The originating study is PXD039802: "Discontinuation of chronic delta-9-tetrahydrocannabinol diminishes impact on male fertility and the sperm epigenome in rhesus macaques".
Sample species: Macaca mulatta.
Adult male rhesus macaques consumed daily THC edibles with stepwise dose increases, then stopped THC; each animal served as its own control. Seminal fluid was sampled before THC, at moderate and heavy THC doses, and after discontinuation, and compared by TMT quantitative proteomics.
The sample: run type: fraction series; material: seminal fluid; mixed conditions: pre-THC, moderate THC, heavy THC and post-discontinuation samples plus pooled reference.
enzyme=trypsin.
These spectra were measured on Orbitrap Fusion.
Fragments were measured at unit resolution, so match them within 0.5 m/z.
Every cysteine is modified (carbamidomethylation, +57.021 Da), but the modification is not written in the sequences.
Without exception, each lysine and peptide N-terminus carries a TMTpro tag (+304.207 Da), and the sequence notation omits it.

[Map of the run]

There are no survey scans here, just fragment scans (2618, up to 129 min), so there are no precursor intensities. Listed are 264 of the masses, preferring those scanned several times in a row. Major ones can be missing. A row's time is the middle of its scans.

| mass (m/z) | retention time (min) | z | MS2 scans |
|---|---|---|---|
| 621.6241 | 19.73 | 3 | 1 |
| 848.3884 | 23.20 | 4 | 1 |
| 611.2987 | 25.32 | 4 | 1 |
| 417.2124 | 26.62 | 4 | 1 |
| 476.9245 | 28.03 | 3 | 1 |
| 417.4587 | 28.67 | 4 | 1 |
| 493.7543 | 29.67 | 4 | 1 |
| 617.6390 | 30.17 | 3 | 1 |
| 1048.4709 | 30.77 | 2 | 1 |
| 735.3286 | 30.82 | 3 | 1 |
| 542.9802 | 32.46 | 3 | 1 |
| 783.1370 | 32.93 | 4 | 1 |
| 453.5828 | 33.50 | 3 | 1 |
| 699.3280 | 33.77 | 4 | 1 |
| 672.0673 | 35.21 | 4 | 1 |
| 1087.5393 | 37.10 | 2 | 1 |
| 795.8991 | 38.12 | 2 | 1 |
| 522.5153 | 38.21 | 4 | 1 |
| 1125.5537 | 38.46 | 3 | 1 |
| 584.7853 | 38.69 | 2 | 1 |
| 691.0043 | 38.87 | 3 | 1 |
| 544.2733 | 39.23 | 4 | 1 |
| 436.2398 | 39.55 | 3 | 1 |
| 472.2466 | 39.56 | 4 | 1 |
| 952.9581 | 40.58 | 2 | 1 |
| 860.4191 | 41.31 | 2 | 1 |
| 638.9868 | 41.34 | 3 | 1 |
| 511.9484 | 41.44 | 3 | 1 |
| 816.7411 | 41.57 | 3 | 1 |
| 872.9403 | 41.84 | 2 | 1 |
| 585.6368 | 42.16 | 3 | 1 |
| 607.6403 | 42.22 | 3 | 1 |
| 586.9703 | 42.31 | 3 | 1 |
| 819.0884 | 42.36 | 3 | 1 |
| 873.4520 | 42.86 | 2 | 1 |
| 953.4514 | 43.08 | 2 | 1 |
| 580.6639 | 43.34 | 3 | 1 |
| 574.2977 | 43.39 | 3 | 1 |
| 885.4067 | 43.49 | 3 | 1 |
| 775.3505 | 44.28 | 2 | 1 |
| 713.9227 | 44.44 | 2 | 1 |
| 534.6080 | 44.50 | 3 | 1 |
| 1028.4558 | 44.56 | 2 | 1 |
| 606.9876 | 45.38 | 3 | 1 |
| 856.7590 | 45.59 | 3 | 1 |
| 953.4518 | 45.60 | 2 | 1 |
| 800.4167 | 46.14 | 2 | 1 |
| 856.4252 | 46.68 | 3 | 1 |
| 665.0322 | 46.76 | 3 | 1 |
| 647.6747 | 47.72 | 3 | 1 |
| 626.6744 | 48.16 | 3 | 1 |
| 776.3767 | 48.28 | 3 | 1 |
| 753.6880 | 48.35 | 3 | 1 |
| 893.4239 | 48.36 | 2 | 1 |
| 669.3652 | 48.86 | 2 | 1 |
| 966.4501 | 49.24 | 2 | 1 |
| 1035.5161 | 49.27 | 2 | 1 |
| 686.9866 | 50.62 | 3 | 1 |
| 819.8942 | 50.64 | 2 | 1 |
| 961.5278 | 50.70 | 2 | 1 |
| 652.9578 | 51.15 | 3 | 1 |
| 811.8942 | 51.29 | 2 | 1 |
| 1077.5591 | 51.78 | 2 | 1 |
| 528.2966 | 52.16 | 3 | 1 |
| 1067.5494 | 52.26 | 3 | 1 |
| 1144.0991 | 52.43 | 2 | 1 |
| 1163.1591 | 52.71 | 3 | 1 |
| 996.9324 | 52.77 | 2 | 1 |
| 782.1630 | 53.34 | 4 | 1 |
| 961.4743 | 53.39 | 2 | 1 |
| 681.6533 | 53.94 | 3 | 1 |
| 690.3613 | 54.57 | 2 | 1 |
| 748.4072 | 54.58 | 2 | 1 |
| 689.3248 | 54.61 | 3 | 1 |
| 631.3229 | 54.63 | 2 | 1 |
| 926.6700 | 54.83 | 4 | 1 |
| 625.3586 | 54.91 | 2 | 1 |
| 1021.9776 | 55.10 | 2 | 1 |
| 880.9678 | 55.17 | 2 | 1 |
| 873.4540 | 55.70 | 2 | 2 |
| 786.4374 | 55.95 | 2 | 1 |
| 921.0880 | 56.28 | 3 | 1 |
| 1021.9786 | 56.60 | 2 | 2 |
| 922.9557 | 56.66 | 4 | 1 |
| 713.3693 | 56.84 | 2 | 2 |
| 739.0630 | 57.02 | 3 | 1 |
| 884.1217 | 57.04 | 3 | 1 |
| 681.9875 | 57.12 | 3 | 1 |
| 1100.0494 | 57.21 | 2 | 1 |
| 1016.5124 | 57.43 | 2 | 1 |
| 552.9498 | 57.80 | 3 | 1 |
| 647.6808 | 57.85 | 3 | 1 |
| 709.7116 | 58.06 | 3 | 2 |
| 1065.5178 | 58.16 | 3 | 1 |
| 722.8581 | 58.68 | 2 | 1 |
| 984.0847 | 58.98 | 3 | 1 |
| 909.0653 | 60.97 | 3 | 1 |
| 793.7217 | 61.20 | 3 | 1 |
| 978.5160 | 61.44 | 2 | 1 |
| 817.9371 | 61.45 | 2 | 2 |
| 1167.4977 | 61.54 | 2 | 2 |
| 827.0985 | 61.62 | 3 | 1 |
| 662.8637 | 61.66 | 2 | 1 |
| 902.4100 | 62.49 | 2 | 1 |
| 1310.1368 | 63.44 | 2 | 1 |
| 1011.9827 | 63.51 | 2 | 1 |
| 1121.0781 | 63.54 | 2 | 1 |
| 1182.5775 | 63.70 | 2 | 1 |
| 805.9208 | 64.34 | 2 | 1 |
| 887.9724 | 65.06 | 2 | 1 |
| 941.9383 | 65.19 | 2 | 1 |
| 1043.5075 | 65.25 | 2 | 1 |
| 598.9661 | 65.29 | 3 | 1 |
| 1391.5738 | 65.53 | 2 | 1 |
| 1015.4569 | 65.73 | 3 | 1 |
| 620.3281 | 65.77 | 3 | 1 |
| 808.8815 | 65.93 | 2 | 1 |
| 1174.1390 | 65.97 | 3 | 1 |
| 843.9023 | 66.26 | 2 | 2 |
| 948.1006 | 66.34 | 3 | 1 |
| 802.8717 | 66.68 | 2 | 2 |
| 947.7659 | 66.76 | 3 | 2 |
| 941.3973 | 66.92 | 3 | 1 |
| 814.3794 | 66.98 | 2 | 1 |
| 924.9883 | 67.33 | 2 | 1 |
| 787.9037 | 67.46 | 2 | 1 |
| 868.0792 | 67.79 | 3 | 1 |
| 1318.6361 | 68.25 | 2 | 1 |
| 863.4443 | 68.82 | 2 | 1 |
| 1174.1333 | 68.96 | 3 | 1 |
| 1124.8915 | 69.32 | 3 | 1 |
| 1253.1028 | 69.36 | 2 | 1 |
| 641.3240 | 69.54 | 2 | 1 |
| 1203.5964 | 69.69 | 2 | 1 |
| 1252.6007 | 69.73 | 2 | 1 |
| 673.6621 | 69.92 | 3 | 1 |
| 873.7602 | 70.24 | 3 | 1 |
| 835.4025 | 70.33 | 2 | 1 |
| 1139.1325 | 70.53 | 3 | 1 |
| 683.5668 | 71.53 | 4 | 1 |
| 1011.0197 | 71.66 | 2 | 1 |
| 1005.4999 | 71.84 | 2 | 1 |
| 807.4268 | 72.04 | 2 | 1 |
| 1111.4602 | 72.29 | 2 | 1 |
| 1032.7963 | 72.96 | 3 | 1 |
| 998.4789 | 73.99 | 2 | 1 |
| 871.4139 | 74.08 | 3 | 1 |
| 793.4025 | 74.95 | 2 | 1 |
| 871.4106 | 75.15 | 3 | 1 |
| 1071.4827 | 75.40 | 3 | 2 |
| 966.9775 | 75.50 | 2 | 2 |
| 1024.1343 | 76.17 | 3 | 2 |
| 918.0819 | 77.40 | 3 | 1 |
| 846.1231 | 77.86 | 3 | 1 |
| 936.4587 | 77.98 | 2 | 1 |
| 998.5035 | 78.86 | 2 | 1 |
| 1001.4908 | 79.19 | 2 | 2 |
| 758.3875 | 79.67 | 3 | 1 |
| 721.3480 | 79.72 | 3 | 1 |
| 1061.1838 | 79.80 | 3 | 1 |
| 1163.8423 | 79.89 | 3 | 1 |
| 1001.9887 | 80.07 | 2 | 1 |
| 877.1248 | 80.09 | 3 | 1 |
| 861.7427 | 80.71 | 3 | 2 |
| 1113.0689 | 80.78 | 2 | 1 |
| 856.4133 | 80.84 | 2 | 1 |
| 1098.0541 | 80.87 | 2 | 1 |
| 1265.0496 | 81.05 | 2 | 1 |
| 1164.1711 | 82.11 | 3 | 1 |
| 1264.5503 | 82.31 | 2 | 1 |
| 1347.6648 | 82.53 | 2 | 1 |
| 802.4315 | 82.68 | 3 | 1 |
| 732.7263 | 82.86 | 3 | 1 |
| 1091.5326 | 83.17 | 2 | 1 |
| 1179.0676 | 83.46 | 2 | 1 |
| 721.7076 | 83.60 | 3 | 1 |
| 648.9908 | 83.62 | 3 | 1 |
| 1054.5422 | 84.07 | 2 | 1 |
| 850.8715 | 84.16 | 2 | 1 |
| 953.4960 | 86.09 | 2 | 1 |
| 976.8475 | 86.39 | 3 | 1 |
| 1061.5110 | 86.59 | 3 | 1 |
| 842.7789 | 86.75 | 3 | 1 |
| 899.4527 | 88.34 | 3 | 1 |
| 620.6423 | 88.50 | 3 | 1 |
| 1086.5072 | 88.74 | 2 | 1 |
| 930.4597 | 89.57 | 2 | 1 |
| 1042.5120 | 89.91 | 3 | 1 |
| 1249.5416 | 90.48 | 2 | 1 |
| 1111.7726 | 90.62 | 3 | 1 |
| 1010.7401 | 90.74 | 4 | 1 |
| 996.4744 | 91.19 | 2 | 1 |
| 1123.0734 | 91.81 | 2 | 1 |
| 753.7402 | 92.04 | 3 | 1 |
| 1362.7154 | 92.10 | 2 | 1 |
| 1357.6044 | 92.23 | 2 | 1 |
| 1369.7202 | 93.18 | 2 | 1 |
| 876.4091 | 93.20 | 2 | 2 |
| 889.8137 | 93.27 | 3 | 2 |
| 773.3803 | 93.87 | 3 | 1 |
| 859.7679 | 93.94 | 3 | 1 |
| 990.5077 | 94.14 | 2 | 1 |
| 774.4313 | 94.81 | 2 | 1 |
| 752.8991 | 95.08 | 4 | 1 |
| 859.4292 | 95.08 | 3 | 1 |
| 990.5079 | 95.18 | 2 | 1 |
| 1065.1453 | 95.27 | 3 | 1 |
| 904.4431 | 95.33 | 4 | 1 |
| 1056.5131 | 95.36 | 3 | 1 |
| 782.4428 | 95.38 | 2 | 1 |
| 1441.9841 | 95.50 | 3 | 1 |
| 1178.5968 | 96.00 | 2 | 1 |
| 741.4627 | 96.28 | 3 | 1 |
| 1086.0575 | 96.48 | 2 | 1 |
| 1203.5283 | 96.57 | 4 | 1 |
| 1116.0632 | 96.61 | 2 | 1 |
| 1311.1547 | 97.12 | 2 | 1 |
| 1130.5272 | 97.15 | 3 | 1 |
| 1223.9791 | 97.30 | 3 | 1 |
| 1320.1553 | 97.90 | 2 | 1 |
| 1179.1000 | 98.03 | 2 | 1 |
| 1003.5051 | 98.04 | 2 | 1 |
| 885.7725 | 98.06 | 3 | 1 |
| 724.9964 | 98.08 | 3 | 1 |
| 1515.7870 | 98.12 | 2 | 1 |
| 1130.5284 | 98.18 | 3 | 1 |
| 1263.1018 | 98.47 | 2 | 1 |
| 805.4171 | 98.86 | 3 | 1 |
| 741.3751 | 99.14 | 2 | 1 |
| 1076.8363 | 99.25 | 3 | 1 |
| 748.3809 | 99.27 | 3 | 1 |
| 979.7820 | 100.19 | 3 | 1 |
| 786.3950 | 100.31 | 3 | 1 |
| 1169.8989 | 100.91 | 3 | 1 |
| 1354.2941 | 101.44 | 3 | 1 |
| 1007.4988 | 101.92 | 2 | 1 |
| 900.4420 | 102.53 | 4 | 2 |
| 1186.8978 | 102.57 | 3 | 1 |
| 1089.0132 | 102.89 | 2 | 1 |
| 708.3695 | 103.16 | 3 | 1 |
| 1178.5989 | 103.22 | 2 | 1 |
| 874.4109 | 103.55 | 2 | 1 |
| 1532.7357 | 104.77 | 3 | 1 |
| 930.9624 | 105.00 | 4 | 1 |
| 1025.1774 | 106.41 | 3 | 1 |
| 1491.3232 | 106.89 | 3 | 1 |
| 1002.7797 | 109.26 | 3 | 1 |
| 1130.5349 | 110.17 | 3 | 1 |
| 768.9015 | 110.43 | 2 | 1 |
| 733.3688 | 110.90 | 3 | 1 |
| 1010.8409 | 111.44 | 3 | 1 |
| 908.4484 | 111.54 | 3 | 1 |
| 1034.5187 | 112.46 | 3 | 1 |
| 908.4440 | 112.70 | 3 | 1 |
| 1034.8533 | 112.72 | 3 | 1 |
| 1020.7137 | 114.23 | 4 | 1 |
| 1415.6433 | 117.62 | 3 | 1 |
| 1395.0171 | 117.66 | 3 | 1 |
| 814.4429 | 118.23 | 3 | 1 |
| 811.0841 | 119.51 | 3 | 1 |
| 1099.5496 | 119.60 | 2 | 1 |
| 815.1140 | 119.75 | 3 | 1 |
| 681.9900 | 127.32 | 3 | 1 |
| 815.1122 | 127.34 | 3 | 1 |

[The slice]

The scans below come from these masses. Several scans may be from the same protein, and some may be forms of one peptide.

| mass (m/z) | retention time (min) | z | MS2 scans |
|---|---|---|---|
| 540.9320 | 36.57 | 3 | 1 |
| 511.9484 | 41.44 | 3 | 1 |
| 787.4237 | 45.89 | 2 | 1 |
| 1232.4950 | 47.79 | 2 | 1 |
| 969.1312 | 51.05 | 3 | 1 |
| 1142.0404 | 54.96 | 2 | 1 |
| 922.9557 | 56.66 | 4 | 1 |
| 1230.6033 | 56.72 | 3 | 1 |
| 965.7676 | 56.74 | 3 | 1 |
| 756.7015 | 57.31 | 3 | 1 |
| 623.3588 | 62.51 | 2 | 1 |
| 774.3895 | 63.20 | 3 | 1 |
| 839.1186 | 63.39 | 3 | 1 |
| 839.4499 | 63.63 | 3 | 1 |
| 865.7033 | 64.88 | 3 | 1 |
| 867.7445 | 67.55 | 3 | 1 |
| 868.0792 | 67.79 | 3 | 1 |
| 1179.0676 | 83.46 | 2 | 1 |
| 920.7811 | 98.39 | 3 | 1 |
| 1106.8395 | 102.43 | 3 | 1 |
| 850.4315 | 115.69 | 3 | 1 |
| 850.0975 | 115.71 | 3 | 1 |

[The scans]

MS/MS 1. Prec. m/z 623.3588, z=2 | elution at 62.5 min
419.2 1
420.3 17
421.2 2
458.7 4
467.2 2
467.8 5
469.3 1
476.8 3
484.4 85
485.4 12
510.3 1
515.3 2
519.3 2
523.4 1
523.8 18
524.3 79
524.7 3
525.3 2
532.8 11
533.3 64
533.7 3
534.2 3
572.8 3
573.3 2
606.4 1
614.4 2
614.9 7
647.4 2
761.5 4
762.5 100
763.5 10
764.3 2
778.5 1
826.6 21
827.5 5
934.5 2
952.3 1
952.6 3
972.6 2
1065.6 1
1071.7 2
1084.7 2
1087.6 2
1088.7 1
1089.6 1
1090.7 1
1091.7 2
Interpretation: DGGIDPLVR - 0.98
Peak annotations:
- y4, 484.4
- y8, 826.6
- b1, 420.3
- b4, 647.4
- b5, 762.5
- b7, 972.6
- b8, 1071.7
- prec-18(2+), 614.4
- b1 13C, 421.2
- y4 13C, 485.4
- b5 13C, 763.5
- y8 13C, 827.5

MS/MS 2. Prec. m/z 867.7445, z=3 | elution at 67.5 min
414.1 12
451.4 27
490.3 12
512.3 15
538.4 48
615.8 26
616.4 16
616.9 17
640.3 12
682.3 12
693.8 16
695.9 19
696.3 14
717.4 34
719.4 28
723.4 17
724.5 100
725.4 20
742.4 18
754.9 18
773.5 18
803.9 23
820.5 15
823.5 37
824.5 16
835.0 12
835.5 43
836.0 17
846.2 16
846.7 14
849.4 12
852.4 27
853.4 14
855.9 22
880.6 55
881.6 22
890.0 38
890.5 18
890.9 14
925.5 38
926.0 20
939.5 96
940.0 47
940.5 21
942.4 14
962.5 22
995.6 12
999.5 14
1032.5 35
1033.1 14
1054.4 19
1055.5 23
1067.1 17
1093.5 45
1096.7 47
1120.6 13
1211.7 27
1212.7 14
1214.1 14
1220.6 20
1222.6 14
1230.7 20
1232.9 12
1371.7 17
Interpretation: IEGDNEMHCSEDGVWSK - 0.99
Peak annotations:
- y1, 451.4
- y2, 538.4
- y3, 724.5
- y4, 823.5
- y5, 880.6
- y6, 995.6
- y8, 1211.7
- y9, 1371.7
- y10(2+), 754.9
- y11(2+), 820.5
- y14(2+), 999.5
- b4, 719.4
- b6, 962.5
- b7, 1093.5
- b8, 1230.7
- b8(2+), 615.8
- b9(2+), 695.9
- b11(2+), 803.9
- b13(2+), 890.0
- b14(2+), 939.5
- b15(2+), 1032.5
- b12-18(2+), 852.4
- b16-18(2+), 1067.1
- y3 13C, 725.4
- y4 13C, 824.5
- y5 13C, 881.6
- y8 13C, 1212.7

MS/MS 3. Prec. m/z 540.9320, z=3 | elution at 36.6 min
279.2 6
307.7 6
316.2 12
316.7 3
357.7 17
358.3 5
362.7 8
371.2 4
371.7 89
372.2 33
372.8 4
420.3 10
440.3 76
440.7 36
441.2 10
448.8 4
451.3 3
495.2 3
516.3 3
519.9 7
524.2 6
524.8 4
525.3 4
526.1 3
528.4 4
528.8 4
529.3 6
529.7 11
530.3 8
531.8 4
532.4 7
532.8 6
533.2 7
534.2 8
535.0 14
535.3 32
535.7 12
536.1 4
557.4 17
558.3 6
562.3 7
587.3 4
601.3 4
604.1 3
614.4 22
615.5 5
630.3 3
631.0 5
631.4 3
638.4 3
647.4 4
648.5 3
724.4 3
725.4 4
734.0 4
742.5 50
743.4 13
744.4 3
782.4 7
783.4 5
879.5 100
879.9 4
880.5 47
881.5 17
Interpretation: DHGQPGYNSWR - 0.99
Peak annotations:
- y4, 562.3
- y6, 782.4
- y7, 879.5
- y7(2+), 440.3
- y9(2+), 532.8
- y10(2+), 601.3
- b2, 557.4
- b3, 614.4
- b4, 742.5
- b4(2+), 371.7
- b6(2+), 448.8
- b7(2+), 530.3
- b8(2+), 587.3
- b9(2+), 631.0
- b1 or b5(2+), 420.3
- prec-18(3+), 535.3
- b2 13C, 558.3
- b3 13C, 615.5
- b4 13C, 743.4

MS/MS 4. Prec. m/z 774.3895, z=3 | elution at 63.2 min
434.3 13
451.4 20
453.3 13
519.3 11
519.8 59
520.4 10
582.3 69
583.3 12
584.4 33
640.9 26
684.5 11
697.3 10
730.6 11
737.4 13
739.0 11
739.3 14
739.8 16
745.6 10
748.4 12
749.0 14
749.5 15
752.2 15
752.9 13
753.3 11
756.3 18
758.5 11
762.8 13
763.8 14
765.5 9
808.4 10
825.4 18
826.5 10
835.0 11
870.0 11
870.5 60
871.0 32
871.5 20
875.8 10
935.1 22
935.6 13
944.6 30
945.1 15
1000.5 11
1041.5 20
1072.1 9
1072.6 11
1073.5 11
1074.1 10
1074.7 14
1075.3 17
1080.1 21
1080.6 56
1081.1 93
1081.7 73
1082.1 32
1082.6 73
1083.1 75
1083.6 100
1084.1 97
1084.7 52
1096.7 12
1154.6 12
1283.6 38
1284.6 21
Interpretation: EGKDELSEQDEMFR - 0.99
Peak annotations:
- y3, 453.3
- y4, 582.3
- y5, 697.3
- y6, 825.4
- y8, 1041.5
- y9, 1154.6
- y10, 1283.6
- y13(2+), 944.6
- b1, 434.3
- b4(2+), 519.8
- b5(2+), 584.4
- b6(2+), 640.9
- b7(2+), 684.5
- b8(2+), 749.0
- b10(2+), 870.5
- b11(2+), 935.1
- b12(2+), 1000.5
- b13(2+), 1074.1
- y6-17, 808.4
- y4 13C, 583.3
- y6 13C, 826.5
- y10 13C, 1284.6

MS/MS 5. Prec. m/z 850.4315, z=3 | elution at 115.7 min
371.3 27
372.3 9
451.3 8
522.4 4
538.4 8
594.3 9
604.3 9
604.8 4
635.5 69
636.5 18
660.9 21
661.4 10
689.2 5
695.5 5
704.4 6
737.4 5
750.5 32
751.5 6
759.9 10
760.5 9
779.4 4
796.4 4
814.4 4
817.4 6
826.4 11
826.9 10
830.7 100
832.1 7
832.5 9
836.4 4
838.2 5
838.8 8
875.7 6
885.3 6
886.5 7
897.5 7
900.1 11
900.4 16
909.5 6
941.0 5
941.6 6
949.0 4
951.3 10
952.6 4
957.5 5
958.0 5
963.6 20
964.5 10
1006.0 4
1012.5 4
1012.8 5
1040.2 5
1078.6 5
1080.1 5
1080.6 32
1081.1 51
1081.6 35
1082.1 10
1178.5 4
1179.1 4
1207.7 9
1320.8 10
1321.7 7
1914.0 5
Interpretation: SESELIDELSEDFDPSK as its M+1 isotope - 0.99
Peak annotations:
- y1, 451.3
- y2, 538.4
- y3, 635.5
- y4, 750.5
- y5, 897.5
- y6, 1012.5
- b4, 737.4
- b6, 963.6
- b7, 1078.6
- b8, 1207.7
- b8(2+), 604.3
- b9, 1320.8
- b9(2+), 660.9
- b10(2+), 704.4
- b12(2+), 826.4
- b13(2+), 900.1
- b14, 1914.0
- b14(2+), 957.5
- b5-18, 832.5
- b10-18(2+), 695.5
- b11-18(2+), 759.9
- b12-18(2+), 817.4
- y3 13C, 636.5
- y4 13C, 751.5
- b6 13C, 964.5
- b9 13C, 1321.7

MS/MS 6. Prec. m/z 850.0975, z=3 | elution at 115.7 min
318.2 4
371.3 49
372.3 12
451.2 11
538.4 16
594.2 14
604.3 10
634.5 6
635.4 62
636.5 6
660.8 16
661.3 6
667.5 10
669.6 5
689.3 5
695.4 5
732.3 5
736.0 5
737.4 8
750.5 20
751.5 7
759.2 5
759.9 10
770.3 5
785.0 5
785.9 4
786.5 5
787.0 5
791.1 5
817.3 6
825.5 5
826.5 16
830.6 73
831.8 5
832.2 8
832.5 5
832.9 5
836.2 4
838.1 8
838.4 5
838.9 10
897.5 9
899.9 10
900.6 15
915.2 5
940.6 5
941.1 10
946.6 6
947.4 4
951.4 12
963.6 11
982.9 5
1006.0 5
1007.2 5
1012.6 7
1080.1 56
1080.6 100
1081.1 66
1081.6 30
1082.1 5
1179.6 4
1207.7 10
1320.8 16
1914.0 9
Interpretation: SESELIDELSEDFDPSK - 0.99
Peak annotations:
- y1, 451.2
- y2, 538.4
- y3, 635.4
- y3(2+), 318.2
- y4, 750.5
- y5, 897.5
- y6, 1012.6
- y10(2+), 736.0
- b4, 737.4
- b6, 963.6
- b8, 1207.7
- b8(2+), 604.3
- b9, 1320.8
- b9(2+), 660.8
- b12(2+), 826.5
- b13(2+), 899.9
- b14, 1914.0
- b5-18, 832.5
- b10-18(2+), 695.4
- b11-18(2+), 759.9
- b12-18(2+), 817.3
- y3 13C, 636.5
- y4 13C, 751.5

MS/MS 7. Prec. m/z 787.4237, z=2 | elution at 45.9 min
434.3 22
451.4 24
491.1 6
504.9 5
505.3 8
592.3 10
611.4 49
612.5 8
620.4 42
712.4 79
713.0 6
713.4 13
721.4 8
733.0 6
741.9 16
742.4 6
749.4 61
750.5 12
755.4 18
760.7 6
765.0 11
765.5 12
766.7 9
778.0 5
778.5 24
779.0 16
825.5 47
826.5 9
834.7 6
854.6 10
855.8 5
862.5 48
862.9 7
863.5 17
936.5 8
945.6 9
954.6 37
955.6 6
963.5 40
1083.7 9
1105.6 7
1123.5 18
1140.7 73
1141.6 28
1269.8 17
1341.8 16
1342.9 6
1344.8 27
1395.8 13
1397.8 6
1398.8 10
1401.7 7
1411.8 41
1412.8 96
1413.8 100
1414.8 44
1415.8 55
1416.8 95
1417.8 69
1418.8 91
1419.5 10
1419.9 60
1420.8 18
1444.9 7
Interpretation: EGEEITCK - 0.99
Peak annotations:
- y1, 451.4
- y2, 611.4
- y3, 712.4
- y4, 825.5
- y5, 954.6
- y6, 1083.7
- y7, 1140.7
- b1, 434.3
- b3, 620.4
- b4, 749.4
- b5, 862.5
- b6, 963.5
- b7, 1123.5
- y5-18, 936.5
- b6-18, 945.6
- b7-18, 1105.6
- a3, 592.3
- a4, 721.4
- prec-18(2+), 778.5
- y2 13C, 612.5
- b4 13C, 750.5
- y4 13C, 826.5
- y5 13C, 955.6
- y7 13C, 1141.6

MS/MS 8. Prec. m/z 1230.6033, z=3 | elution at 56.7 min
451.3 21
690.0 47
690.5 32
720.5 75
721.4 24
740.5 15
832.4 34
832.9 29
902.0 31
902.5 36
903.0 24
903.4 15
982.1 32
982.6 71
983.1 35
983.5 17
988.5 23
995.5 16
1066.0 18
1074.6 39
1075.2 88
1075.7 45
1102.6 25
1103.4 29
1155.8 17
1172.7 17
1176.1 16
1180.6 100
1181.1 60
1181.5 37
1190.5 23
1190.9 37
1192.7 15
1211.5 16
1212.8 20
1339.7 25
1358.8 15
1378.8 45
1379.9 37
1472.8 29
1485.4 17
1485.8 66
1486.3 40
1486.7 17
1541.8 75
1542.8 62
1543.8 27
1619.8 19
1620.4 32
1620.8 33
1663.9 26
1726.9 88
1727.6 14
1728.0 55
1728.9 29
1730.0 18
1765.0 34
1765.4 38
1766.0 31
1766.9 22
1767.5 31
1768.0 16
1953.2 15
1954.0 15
Interpretation: GGSQSWSSEESDGQPEEQ[Deamidated]TPEKPGDK - 0.55 / GGSQSWSSEESDGQ[Deamidated]PEEQTPEKPGDK - 0.15 / GGSQSWSSEESDGQPEEQTPEKPGDK as its M+1 isotope - 0.15
Peak annotations, taking the likeliest candidate:
- y1, 451.3
- y4, 720.5
- y7, 1378.8
- y7(2+), 690.0
- y8(2+), 740.5
- y12(2+), 982.6
- y14(2+), 1075.2
- y16(2+), 1176.1
- y21(2+), 1485.4
- b10, 1339.7
- b12, 1541.8
- b14, 1726.9
- b25(2+), 1620.4
- y14-18(2+), 1066.0
- b9-18, 1192.7
- y7 13C, 1379.9
- b12 13C, 1542.8

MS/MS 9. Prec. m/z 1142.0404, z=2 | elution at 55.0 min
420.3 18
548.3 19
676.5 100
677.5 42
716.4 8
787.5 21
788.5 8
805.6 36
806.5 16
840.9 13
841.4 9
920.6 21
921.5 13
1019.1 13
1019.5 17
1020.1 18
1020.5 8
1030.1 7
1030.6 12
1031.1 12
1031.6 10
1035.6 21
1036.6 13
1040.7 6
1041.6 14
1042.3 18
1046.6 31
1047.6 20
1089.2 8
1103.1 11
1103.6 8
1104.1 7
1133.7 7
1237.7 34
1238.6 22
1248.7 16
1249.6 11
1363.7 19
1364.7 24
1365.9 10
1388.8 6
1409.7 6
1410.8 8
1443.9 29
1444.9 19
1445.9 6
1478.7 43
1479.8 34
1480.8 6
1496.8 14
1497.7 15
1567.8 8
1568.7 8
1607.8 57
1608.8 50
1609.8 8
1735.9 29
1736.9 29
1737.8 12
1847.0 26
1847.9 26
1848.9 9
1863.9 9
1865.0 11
Interpretation: DQPAASGDSDDDEPPPLPR - 0.99
Peak annotations:
- y6, 676.5
- y7, 805.6
- y8, 920.6
- y9, 1035.6
- y11, 1237.7
- y13, 1409.7
- y14, 1496.8
- y15, 1567.8
- y17, 1735.9
- y18, 1863.9
- b1, 420.3
- b2, 548.3
- b4, 716.4
- b5, 787.5
- b8, 1046.6
- b10, 1248.7
- b11, 1363.7
- b12, 1478.7
- b13, 1607.8
- y18-17, 1847.0
- y6 13C, 677.5
- y7 13C, 806.5
- y8 13C, 921.5
- y9 13C, 1036.6
- b8 13C, 1047.6
- y11 13C, 1238.6
- b10 13C, 1249.6
- b12 13C, 1479.8
- y14 13C, 1497.7
- y15 13C, 1568.7
- b13 13C, 1608.8
- y17 13C, 1736.9
- y18-17 13C, 1847.9
- y18 13C, 1865.0

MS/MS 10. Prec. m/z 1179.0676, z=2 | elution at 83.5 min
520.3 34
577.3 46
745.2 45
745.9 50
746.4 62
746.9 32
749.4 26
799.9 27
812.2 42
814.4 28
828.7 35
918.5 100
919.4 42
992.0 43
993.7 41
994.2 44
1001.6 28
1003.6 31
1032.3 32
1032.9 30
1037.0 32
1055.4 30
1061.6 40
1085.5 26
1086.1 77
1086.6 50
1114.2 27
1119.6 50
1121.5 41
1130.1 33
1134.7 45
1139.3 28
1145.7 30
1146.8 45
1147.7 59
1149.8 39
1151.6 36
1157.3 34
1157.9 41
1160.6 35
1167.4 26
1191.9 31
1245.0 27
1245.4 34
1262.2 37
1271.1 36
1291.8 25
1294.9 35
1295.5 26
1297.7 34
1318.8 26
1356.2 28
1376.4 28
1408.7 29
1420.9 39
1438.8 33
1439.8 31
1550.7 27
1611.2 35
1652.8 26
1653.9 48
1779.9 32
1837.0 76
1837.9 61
Interpretation: NTPSPFIETFPEDDEASR as its M+1 isotope - 0.90
Peak annotations:
- y5, 577.3
- y8, 918.5
- y11, 1295.5
- y12, 1408.7
- y14, 1652.8
- y16, 1837.0
- b2, 520.3
- b7, 1061.6
- b9, 1291.8
- b10, 1438.8
- b13, 1779.9
- y8 13C, 919.4
- b10 13C, 1439.8
- y16 13C, 1837.9

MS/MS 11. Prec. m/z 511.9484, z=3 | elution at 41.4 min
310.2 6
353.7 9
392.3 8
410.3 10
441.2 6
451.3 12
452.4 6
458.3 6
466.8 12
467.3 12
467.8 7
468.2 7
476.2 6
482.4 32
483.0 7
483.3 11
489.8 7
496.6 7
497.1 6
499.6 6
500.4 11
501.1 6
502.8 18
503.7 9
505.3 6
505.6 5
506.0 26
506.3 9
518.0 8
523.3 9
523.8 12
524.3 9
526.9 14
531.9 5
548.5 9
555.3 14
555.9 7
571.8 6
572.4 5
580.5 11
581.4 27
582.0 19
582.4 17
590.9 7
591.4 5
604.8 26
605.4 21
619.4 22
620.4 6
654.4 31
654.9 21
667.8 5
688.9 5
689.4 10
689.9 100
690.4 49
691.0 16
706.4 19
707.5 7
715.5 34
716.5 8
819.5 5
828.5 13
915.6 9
Interpretation: SPPEISHGVVAH - 0.99
Peak annotations:
- y5, 482.4
- y6, 619.4
- y6(2+), 310.2
- y7, 706.4
- y7(2+), 353.7
- y8, 819.5
- y8(2+), 410.3
- y10(2+), 523.3
- y11(2+), 571.8
- b1, 392.3
- b4, 715.5
- b5, 828.5
- b6, 915.6
- b6(2+), 458.3
- b7(2+), 526.9
- b8(2+), 555.3
- b9(2+), 604.8
- b10(2+), 654.4
- b11(2+), 689.9
- prec-18(3+), 506.0
- y6 13C, 620.4
- y7 13C, 707.5
- b4 13C, 716.5

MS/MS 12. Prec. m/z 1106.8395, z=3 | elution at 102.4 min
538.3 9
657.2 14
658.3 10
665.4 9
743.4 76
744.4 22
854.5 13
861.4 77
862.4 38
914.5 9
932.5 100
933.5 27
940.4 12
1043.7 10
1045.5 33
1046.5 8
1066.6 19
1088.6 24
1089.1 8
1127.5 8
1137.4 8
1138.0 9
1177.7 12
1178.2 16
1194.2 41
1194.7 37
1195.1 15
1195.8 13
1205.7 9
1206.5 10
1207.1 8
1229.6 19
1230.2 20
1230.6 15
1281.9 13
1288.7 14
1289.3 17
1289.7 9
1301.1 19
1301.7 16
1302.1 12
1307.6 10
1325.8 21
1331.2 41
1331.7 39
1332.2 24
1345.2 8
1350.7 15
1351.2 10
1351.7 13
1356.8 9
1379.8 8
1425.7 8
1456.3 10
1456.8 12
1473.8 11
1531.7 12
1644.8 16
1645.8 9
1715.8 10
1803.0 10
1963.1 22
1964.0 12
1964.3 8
Interpretation: M[Oxidation]YQPPEPFYDVDCPDVIAPVCASN[Deamidated]GR - 0.80
Peak annotations:
- y6, 665.4
- y8, 861.4
- y9, 932.5
- y10, 1045.5
- y13, 1356.8
- y23(2+), 1288.7
- b3, 743.4
- b6, 1066.6
- b9, 1473.8
- b12, 1803.0
- b16(2+), 1138.0
- b17(2+), 1194.2
- b18(2+), 1229.6
- b9-17, 1456.8
- y9-18 or y17-18(2+), 914.5
- b3 13C, 744.4
- y8 13C, 862.4
- y9 13C, 933.5
- y10 13C, 1046.5

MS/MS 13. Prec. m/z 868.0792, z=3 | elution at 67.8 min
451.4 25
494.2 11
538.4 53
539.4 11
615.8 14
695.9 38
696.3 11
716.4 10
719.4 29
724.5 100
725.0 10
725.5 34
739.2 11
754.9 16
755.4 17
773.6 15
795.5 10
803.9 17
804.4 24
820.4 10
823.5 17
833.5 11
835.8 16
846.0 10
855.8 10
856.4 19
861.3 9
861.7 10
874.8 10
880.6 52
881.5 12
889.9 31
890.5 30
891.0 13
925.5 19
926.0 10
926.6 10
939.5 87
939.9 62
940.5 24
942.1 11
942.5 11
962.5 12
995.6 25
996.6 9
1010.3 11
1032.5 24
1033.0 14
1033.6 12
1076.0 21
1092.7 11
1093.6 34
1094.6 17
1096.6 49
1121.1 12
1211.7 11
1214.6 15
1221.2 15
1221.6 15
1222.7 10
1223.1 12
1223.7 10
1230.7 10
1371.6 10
Interpretation: IEGDNEMHCSEDGVWSK as its M+1 isotope - 0.99
Peak annotations:
- y1, 451.4
- y2, 538.4
- y3, 724.5
- y4, 823.5
- y5, 880.6
- y6, 995.6
- y8, 1211.7
- y9, 1371.6
- y10(2+), 754.9
- y11(2+), 820.4
- y13(2+), 942.1
- y16(2+), 1092.7
- b4, 719.4
- b5, 833.5
- b6, 962.5
- b7, 1093.6
- b8, 1230.7
- b8(2+), 615.8
- b9(2+), 695.9
- b11(2+), 803.9
- b13(2+), 889.9
- b14(2+), 939.5
- b15(2+), 1032.5
- b16(2+), 1076.0
- y2 13C, 539.4
- y5 13C, 881.5
- y6 13C, 996.6
- b7 13C, 1094.6

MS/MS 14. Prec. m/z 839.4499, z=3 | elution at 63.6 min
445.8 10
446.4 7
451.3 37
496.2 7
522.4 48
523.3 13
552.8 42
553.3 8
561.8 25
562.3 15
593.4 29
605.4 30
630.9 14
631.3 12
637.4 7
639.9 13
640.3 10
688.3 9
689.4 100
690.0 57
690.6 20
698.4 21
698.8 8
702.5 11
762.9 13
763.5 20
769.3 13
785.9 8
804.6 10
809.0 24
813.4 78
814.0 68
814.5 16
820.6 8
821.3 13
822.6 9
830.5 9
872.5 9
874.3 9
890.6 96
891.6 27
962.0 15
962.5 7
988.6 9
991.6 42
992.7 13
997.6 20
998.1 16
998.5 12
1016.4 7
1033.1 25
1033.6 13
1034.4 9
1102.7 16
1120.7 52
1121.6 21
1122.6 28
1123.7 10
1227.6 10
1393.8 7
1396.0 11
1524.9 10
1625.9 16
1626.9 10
Interpretation: ASATAESTVSSVETPEAAAK as its M+1 isotope - 0.90
Peak annotations:
- y1, 451.3
- y2, 522.4
- y3, 593.4
- y6, 890.6
- y6(2+), 445.8
- y7, 991.6
- y7(2+), 496.2
- y8, 1120.7
- y11, 1393.8
- b9, 1122.6
- b10(2+), 605.4
- b12(2+), 698.4
- b13, 1524.9
- b13(2+), 762.9
- b14, 1625.9
- b14(2+), 813.4
- b17(2+), 962.0
- b18(2+), 997.6
- b19(2+), 1033.1
- y6-18, 872.5
- y8-18, 1102.7
- b11-18(2+), 639.9
- b12-18(2+), 689.4
- b14-18(2+), 804.6
- b18-18(2+), 988.6
- y2 13C, 523.3
- y6 13C, 891.6
- y7 13C, 992.7
- y8 13C, 1121.6
- b9 13C, 1123.7
- b14 13C, 1626.9

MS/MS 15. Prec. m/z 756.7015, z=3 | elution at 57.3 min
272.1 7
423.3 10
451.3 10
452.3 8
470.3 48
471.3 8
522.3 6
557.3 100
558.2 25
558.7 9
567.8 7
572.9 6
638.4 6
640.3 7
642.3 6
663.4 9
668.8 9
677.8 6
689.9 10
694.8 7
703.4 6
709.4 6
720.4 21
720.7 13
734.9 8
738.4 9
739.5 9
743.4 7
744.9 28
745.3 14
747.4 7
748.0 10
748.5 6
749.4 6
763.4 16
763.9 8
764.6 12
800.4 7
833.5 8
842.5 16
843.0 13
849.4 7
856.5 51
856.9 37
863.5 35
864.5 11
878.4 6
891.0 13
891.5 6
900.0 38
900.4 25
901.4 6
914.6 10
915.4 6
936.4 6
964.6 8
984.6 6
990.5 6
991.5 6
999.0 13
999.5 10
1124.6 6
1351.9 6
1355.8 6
Interpretation: EQTTVTCTENGWSPTPR - 0.99
Peak annotations:
- y2, 272.1
- y4, 470.3
- y5, 557.3
- y6, 743.4
- y7, 800.4
- y8, 914.6
- y9(2+), 522.3
- y10(2+), 572.9
- y12(2+), 703.4
- b3, 663.4
- b5, 863.5
- b6, 964.6
- b7, 1124.6
- b9(2+), 677.8
- b10(2+), 734.9
- b11(2+), 763.4
- b12(2+), 856.5
- b13(2+), 900.0
- b15(2+), 999.0
- b4-17, 747.4
- b9-18(2+), 668.8
- b13-18(2+), 891.0
- y4 13C, 471.3
- y5 13C, 558.2
- b5 13C, 864.5
- y8 13C, 915.4

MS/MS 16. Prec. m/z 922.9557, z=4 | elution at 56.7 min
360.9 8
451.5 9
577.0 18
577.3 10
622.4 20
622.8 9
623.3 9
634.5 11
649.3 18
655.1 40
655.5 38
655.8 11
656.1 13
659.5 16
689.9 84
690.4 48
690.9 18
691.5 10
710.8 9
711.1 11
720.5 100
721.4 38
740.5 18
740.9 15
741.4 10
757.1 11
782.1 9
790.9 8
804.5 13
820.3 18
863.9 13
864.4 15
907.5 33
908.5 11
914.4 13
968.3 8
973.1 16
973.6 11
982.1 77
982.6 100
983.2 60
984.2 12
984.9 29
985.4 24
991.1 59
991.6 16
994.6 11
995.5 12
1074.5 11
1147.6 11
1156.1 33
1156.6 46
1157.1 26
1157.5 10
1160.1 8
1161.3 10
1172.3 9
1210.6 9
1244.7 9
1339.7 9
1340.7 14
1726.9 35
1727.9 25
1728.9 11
Interpretation: GGSQSWSSEESDGQPEEQTPEKPGDK - 0.99
Peak annotations:
- y1, 451.5
- y4, 720.5
- y4(2+), 360.9
- y5(2+), 577.0
- y7(2+), 689.9
- y8(2+), 740.5
- y9(2+), 804.5
- y12(2+), 982.1
- y14(2+), 1074.5
- b4, 634.5
- b6, 907.5
- b7, 994.6
- b9, 1210.6
- b10, 1339.7
- b14, 1726.9
- b14(2+), 863.9
- b19(2+), 1156.1
- b13-18(2+), 790.9
- b6 13C, 908.5
- b14 13C, 1727.9

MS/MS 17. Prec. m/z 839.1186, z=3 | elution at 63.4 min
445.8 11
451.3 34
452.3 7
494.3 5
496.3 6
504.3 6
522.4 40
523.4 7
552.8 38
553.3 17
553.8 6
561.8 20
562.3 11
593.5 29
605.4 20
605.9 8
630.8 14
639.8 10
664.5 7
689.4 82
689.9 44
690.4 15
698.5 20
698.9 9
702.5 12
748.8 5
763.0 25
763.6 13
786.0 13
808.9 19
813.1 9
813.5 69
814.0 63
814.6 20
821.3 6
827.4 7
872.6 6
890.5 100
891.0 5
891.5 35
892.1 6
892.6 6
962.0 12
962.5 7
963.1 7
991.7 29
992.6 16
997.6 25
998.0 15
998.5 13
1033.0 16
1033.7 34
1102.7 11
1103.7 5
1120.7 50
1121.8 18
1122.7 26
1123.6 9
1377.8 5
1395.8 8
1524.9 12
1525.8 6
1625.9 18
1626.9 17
Interpretation: ASATAESTVSSVETPEAAAK - 0.90
Peak annotations:
- y1, 451.3
- y2, 522.4
- y3, 593.5
- y4, 664.5
- y6, 890.5
- y6(2+), 445.8
- y7, 991.7
- y7(2+), 496.3
- y8, 1120.7
- b9, 1122.7
- b10(2+), 605.4
- b12, 1395.8
- b12(2+), 698.5
- b13, 1524.9
- b13(2+), 763.0
- b14, 1625.9
- b14(2+), 813.5
- b17(2+), 962.0
- b18(2+), 997.6
- b19(2+), 1033.0
- y6-18, 872.6
- y8-18, 1102.7
- b11-18(2+), 639.8
- b12-18, 1377.8
- b12-18(2+), 689.4
- y1 13C, 452.3
- y2 13C, 523.4
- y7 13C, 992.6
- y8 13C, 1121.8
- b9 13C, 1123.6
- b13 13C, 1525.8
- b14 13C, 1626.9

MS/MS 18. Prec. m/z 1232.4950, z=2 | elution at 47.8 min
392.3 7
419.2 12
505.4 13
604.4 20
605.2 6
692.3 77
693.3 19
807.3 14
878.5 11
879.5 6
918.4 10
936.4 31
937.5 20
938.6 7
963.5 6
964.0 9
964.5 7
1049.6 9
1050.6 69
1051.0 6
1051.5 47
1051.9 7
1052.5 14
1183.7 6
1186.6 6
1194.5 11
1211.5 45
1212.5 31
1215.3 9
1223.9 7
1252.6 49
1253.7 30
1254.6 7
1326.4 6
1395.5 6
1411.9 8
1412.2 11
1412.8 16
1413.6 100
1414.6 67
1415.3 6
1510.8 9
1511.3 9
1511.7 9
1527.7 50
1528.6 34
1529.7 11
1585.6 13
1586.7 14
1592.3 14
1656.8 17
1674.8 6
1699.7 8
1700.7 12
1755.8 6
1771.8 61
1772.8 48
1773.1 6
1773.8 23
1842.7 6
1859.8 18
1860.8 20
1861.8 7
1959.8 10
Interpretation: unassigned

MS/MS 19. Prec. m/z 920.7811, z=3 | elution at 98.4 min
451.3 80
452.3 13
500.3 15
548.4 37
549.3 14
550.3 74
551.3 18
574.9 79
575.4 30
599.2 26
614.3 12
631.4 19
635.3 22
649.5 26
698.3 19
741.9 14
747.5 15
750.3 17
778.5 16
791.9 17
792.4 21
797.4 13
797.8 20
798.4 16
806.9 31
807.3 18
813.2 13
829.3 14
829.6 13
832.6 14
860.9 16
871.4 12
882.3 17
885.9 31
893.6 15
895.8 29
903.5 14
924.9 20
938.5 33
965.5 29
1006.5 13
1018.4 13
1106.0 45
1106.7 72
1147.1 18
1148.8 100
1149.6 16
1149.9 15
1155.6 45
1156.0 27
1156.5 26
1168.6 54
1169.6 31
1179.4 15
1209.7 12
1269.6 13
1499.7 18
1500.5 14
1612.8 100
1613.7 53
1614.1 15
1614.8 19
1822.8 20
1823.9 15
Interpretation: ECDTDGWTN[Deamidated]DIPICEVVK - 0.95
Peak annotations:
- y1, 451.3
- y2, 550.3
- y3, 649.5
- y4, 778.5
- y5, 938.5
- y7, 1148.8
- y7(2+), 574.9
- b7, 1168.6
- b8, 1269.6
- b8(2+), 635.3
- b10, 1499.7
- b10(2+), 750.3
- b11, 1612.8
- b11(2+), 806.9
- b13, 1822.8
- b16(2+), 1106.0
- b17(2+), 1155.6
- b4-18, 792.4
- y1 13C, 452.3
- y2 13C, 551.3
- y7 13C, 1149.6
- b7 13C, 1169.6
- b10 13C, 1500.5
- b11 13C, 1613.7
- b13 13C, 1823.9

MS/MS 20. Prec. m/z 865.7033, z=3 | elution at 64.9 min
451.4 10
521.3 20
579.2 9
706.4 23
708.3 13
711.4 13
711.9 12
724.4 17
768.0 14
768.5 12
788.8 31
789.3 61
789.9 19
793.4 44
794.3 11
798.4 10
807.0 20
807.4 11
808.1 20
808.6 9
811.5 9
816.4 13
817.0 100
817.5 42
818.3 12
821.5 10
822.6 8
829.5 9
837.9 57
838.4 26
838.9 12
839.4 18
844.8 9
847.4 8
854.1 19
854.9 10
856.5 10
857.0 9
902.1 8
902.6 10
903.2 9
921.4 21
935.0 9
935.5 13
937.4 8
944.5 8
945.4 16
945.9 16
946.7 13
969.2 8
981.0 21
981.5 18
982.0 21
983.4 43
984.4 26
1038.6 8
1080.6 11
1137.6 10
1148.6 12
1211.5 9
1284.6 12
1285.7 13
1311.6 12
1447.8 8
Interpretation: DCGACDPGFYNLQSGQGCER - 0.99
Peak annotations:
- y4, 521.3
- y6, 706.4
- y7, 793.4
- y8, 921.4
- y10, 1148.6
- y11, 1311.6
- y14(2+), 807.0
- y16(2+), 944.5
- b4, 708.3
- b6, 983.4
- b7, 1080.6
- b8, 1137.6
- b9, 1284.6
- b10, 1447.8
- b10(2+), 724.4
- b12(2+), 837.9
- b13(2+), 902.1
- b14(2+), 945.4
- y7 13C, 794.3
- b6 13C, 984.4

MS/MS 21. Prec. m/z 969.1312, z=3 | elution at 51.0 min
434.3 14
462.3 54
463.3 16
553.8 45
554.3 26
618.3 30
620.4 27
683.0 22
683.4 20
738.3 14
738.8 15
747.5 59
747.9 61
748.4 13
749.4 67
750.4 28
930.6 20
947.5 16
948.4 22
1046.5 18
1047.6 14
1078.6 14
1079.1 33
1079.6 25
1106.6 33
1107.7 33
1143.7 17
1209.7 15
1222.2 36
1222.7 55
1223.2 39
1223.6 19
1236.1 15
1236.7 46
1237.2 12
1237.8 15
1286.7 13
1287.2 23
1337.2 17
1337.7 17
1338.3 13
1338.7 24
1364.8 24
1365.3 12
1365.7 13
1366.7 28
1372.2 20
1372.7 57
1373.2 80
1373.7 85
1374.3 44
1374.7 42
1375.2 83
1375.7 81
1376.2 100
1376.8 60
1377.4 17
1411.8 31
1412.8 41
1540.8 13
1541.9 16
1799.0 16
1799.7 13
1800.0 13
Interpretation: EGEEPTVYSDEEEPKDESAR as its M+1 isotope - 0.85
Peak annotations:
- y4, 462.3
- y7, 1106.6
- y7(2+), 553.8
- y8(2+), 618.3
- y9, 1364.8
- y9(2+), 683.0
- y10(2+), 747.5
- y16(2+), 1078.6
- y19(2+), 1236.1
- b1, 434.3
- b3, 620.4
- b4, 749.4
- b6, 947.5
- b7, 1046.5
- b8, 1209.7
- b10, 1411.8
- b11, 1540.8
- b13, 1799.0
- b14(2+), 948.4
- b16(2+), 1222.2
- b17(2+), 1286.7
- b4 13C, 750.4
- b7 13C, 1047.6

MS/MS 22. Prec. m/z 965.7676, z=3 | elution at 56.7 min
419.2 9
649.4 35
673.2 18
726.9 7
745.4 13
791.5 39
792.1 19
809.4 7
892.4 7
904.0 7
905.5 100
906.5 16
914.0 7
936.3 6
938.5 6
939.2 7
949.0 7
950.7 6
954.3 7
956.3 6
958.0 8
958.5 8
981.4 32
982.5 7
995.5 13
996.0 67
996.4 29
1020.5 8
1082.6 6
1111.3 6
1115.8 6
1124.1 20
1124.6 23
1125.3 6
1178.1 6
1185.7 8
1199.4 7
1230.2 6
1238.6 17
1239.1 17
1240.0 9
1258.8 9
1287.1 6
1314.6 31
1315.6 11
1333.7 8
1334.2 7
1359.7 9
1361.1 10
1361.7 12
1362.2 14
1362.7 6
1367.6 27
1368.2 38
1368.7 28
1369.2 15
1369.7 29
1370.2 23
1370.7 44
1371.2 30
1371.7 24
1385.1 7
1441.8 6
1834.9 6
Interpretation: DNDCGDMSDEKDCPTQPFR - 0.99
Peak annotations:
- y3, 419.2
- y6, 745.4
- y7, 905.5
- y8, 1020.5
- y9(2+), 726.9
- y10(2+), 791.5
- y12(2+), 892.4
- y13(2+), 958.0
- y16(2+), 1124.1
- y18(2+), 1238.6
- b3, 649.4
- b4, 809.4
- b6, 981.4
- b8, 1199.4
- b9, 1314.6
- b11(2+), 938.5
- b12(2+), 996.0
- b18(2+), 1361.1
- y13-18(2+), 949.0
- y7 13C, 906.5
- b6 13C, 982.5
- b9 13C, 1315.6

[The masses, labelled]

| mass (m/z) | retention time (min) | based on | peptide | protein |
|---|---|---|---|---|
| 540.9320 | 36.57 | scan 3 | DHGQPGYNSWR | LPO |
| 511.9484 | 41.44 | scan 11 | SPPEISHGVVAH | CFH |
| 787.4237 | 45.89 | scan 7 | EGEEITCK | CFH |
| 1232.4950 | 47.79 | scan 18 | unknown | - |
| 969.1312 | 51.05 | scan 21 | EGEEPTVYSDEEEPKDESAR as its M+1 isotope | PGRMC1 |
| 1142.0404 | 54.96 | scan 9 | DQPAASGDSDDDEPPPLPR | PGRMC1 |
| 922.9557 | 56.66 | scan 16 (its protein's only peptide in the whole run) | GGSQSWSSEESDGQPEEQTPEKPGDK | DNAJA4 (rests on one peptide) |
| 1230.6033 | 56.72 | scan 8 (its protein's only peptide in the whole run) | GGSQSWSSEESDGQPEEQ[Deamidated]TPEKPGDK (modification uncertain) | DNAJA4 (rests on one peptide) |
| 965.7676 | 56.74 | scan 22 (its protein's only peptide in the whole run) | DNDCGDMSDEKDCPTQPFR | LRP2 (rests on one peptide) |
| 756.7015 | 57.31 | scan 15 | EQTTVTCTENGWSPTPR | CFH |
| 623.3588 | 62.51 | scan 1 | DGGIDPLVR | LPO |
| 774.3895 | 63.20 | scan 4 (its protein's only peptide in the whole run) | EGKDELSEQDEMFR | VTCN1 (rests on one peptide) |
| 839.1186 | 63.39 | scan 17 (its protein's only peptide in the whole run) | ASATAESTVSSVETPEAAAK | HINT3 (rests on one peptide) |
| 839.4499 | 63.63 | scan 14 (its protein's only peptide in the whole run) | ASATAESTVSSVETPEAAAK as its M+1 isotope | HINT3 (rests on one peptide) |
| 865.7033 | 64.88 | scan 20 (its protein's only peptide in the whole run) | DCGACDPGFYNLQSGQGCER | LAMC1 (rests on one peptide) |
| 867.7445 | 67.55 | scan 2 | IEGDNEMHCSEDGVWSK | CFH |
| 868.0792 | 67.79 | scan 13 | IEGDNEMHCSEDGVWSK as its M+1 isotope | CFH |
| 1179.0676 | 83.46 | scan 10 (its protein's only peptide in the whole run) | NTPSPFIETFPEDDEASR as its M+1 isotope | GCLC (rests on one peptide) |
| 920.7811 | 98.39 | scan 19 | ECDTDGWTN[Deamidated]DIPICEVVK | CFH |
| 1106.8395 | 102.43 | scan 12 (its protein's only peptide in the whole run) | M[Oxidation]YQPPEPFYDVDCPDVIAPVCASN[Deamidated]GR (uncertain) | SPINK13, if the peptide is right (rests on one peptide) |
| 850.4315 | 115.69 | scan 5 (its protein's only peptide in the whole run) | SESELIDELSEDFDPSK as its M+1 isotope | CAST (rests on one peptide) |
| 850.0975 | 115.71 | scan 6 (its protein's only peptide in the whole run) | SESELIDELSEDFDPSK | CAST (rests on one peptide) |

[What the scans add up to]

- Scans 1 and 3: 2 peptides of Lactoperoxidase (LPO, F7BAC5). These scans cover residues 506-514 and 560-570 of its 712 residues.
- Scans 2, 7, 11, 13, 15 and 19: 5 peptides of Complement factor H (CFH, H9H3P6). These scans cover residues 128-145, 184-200, 425-441, 847-854 and 933-944 of its 1235 residues.
- Scans 9 and 21: 2 peptides of Membrane-associated progesterone receptor component 1 (PGRMC1, H9ESH1). These scans cover residues 49-67 and 173-192 of its 195 residues.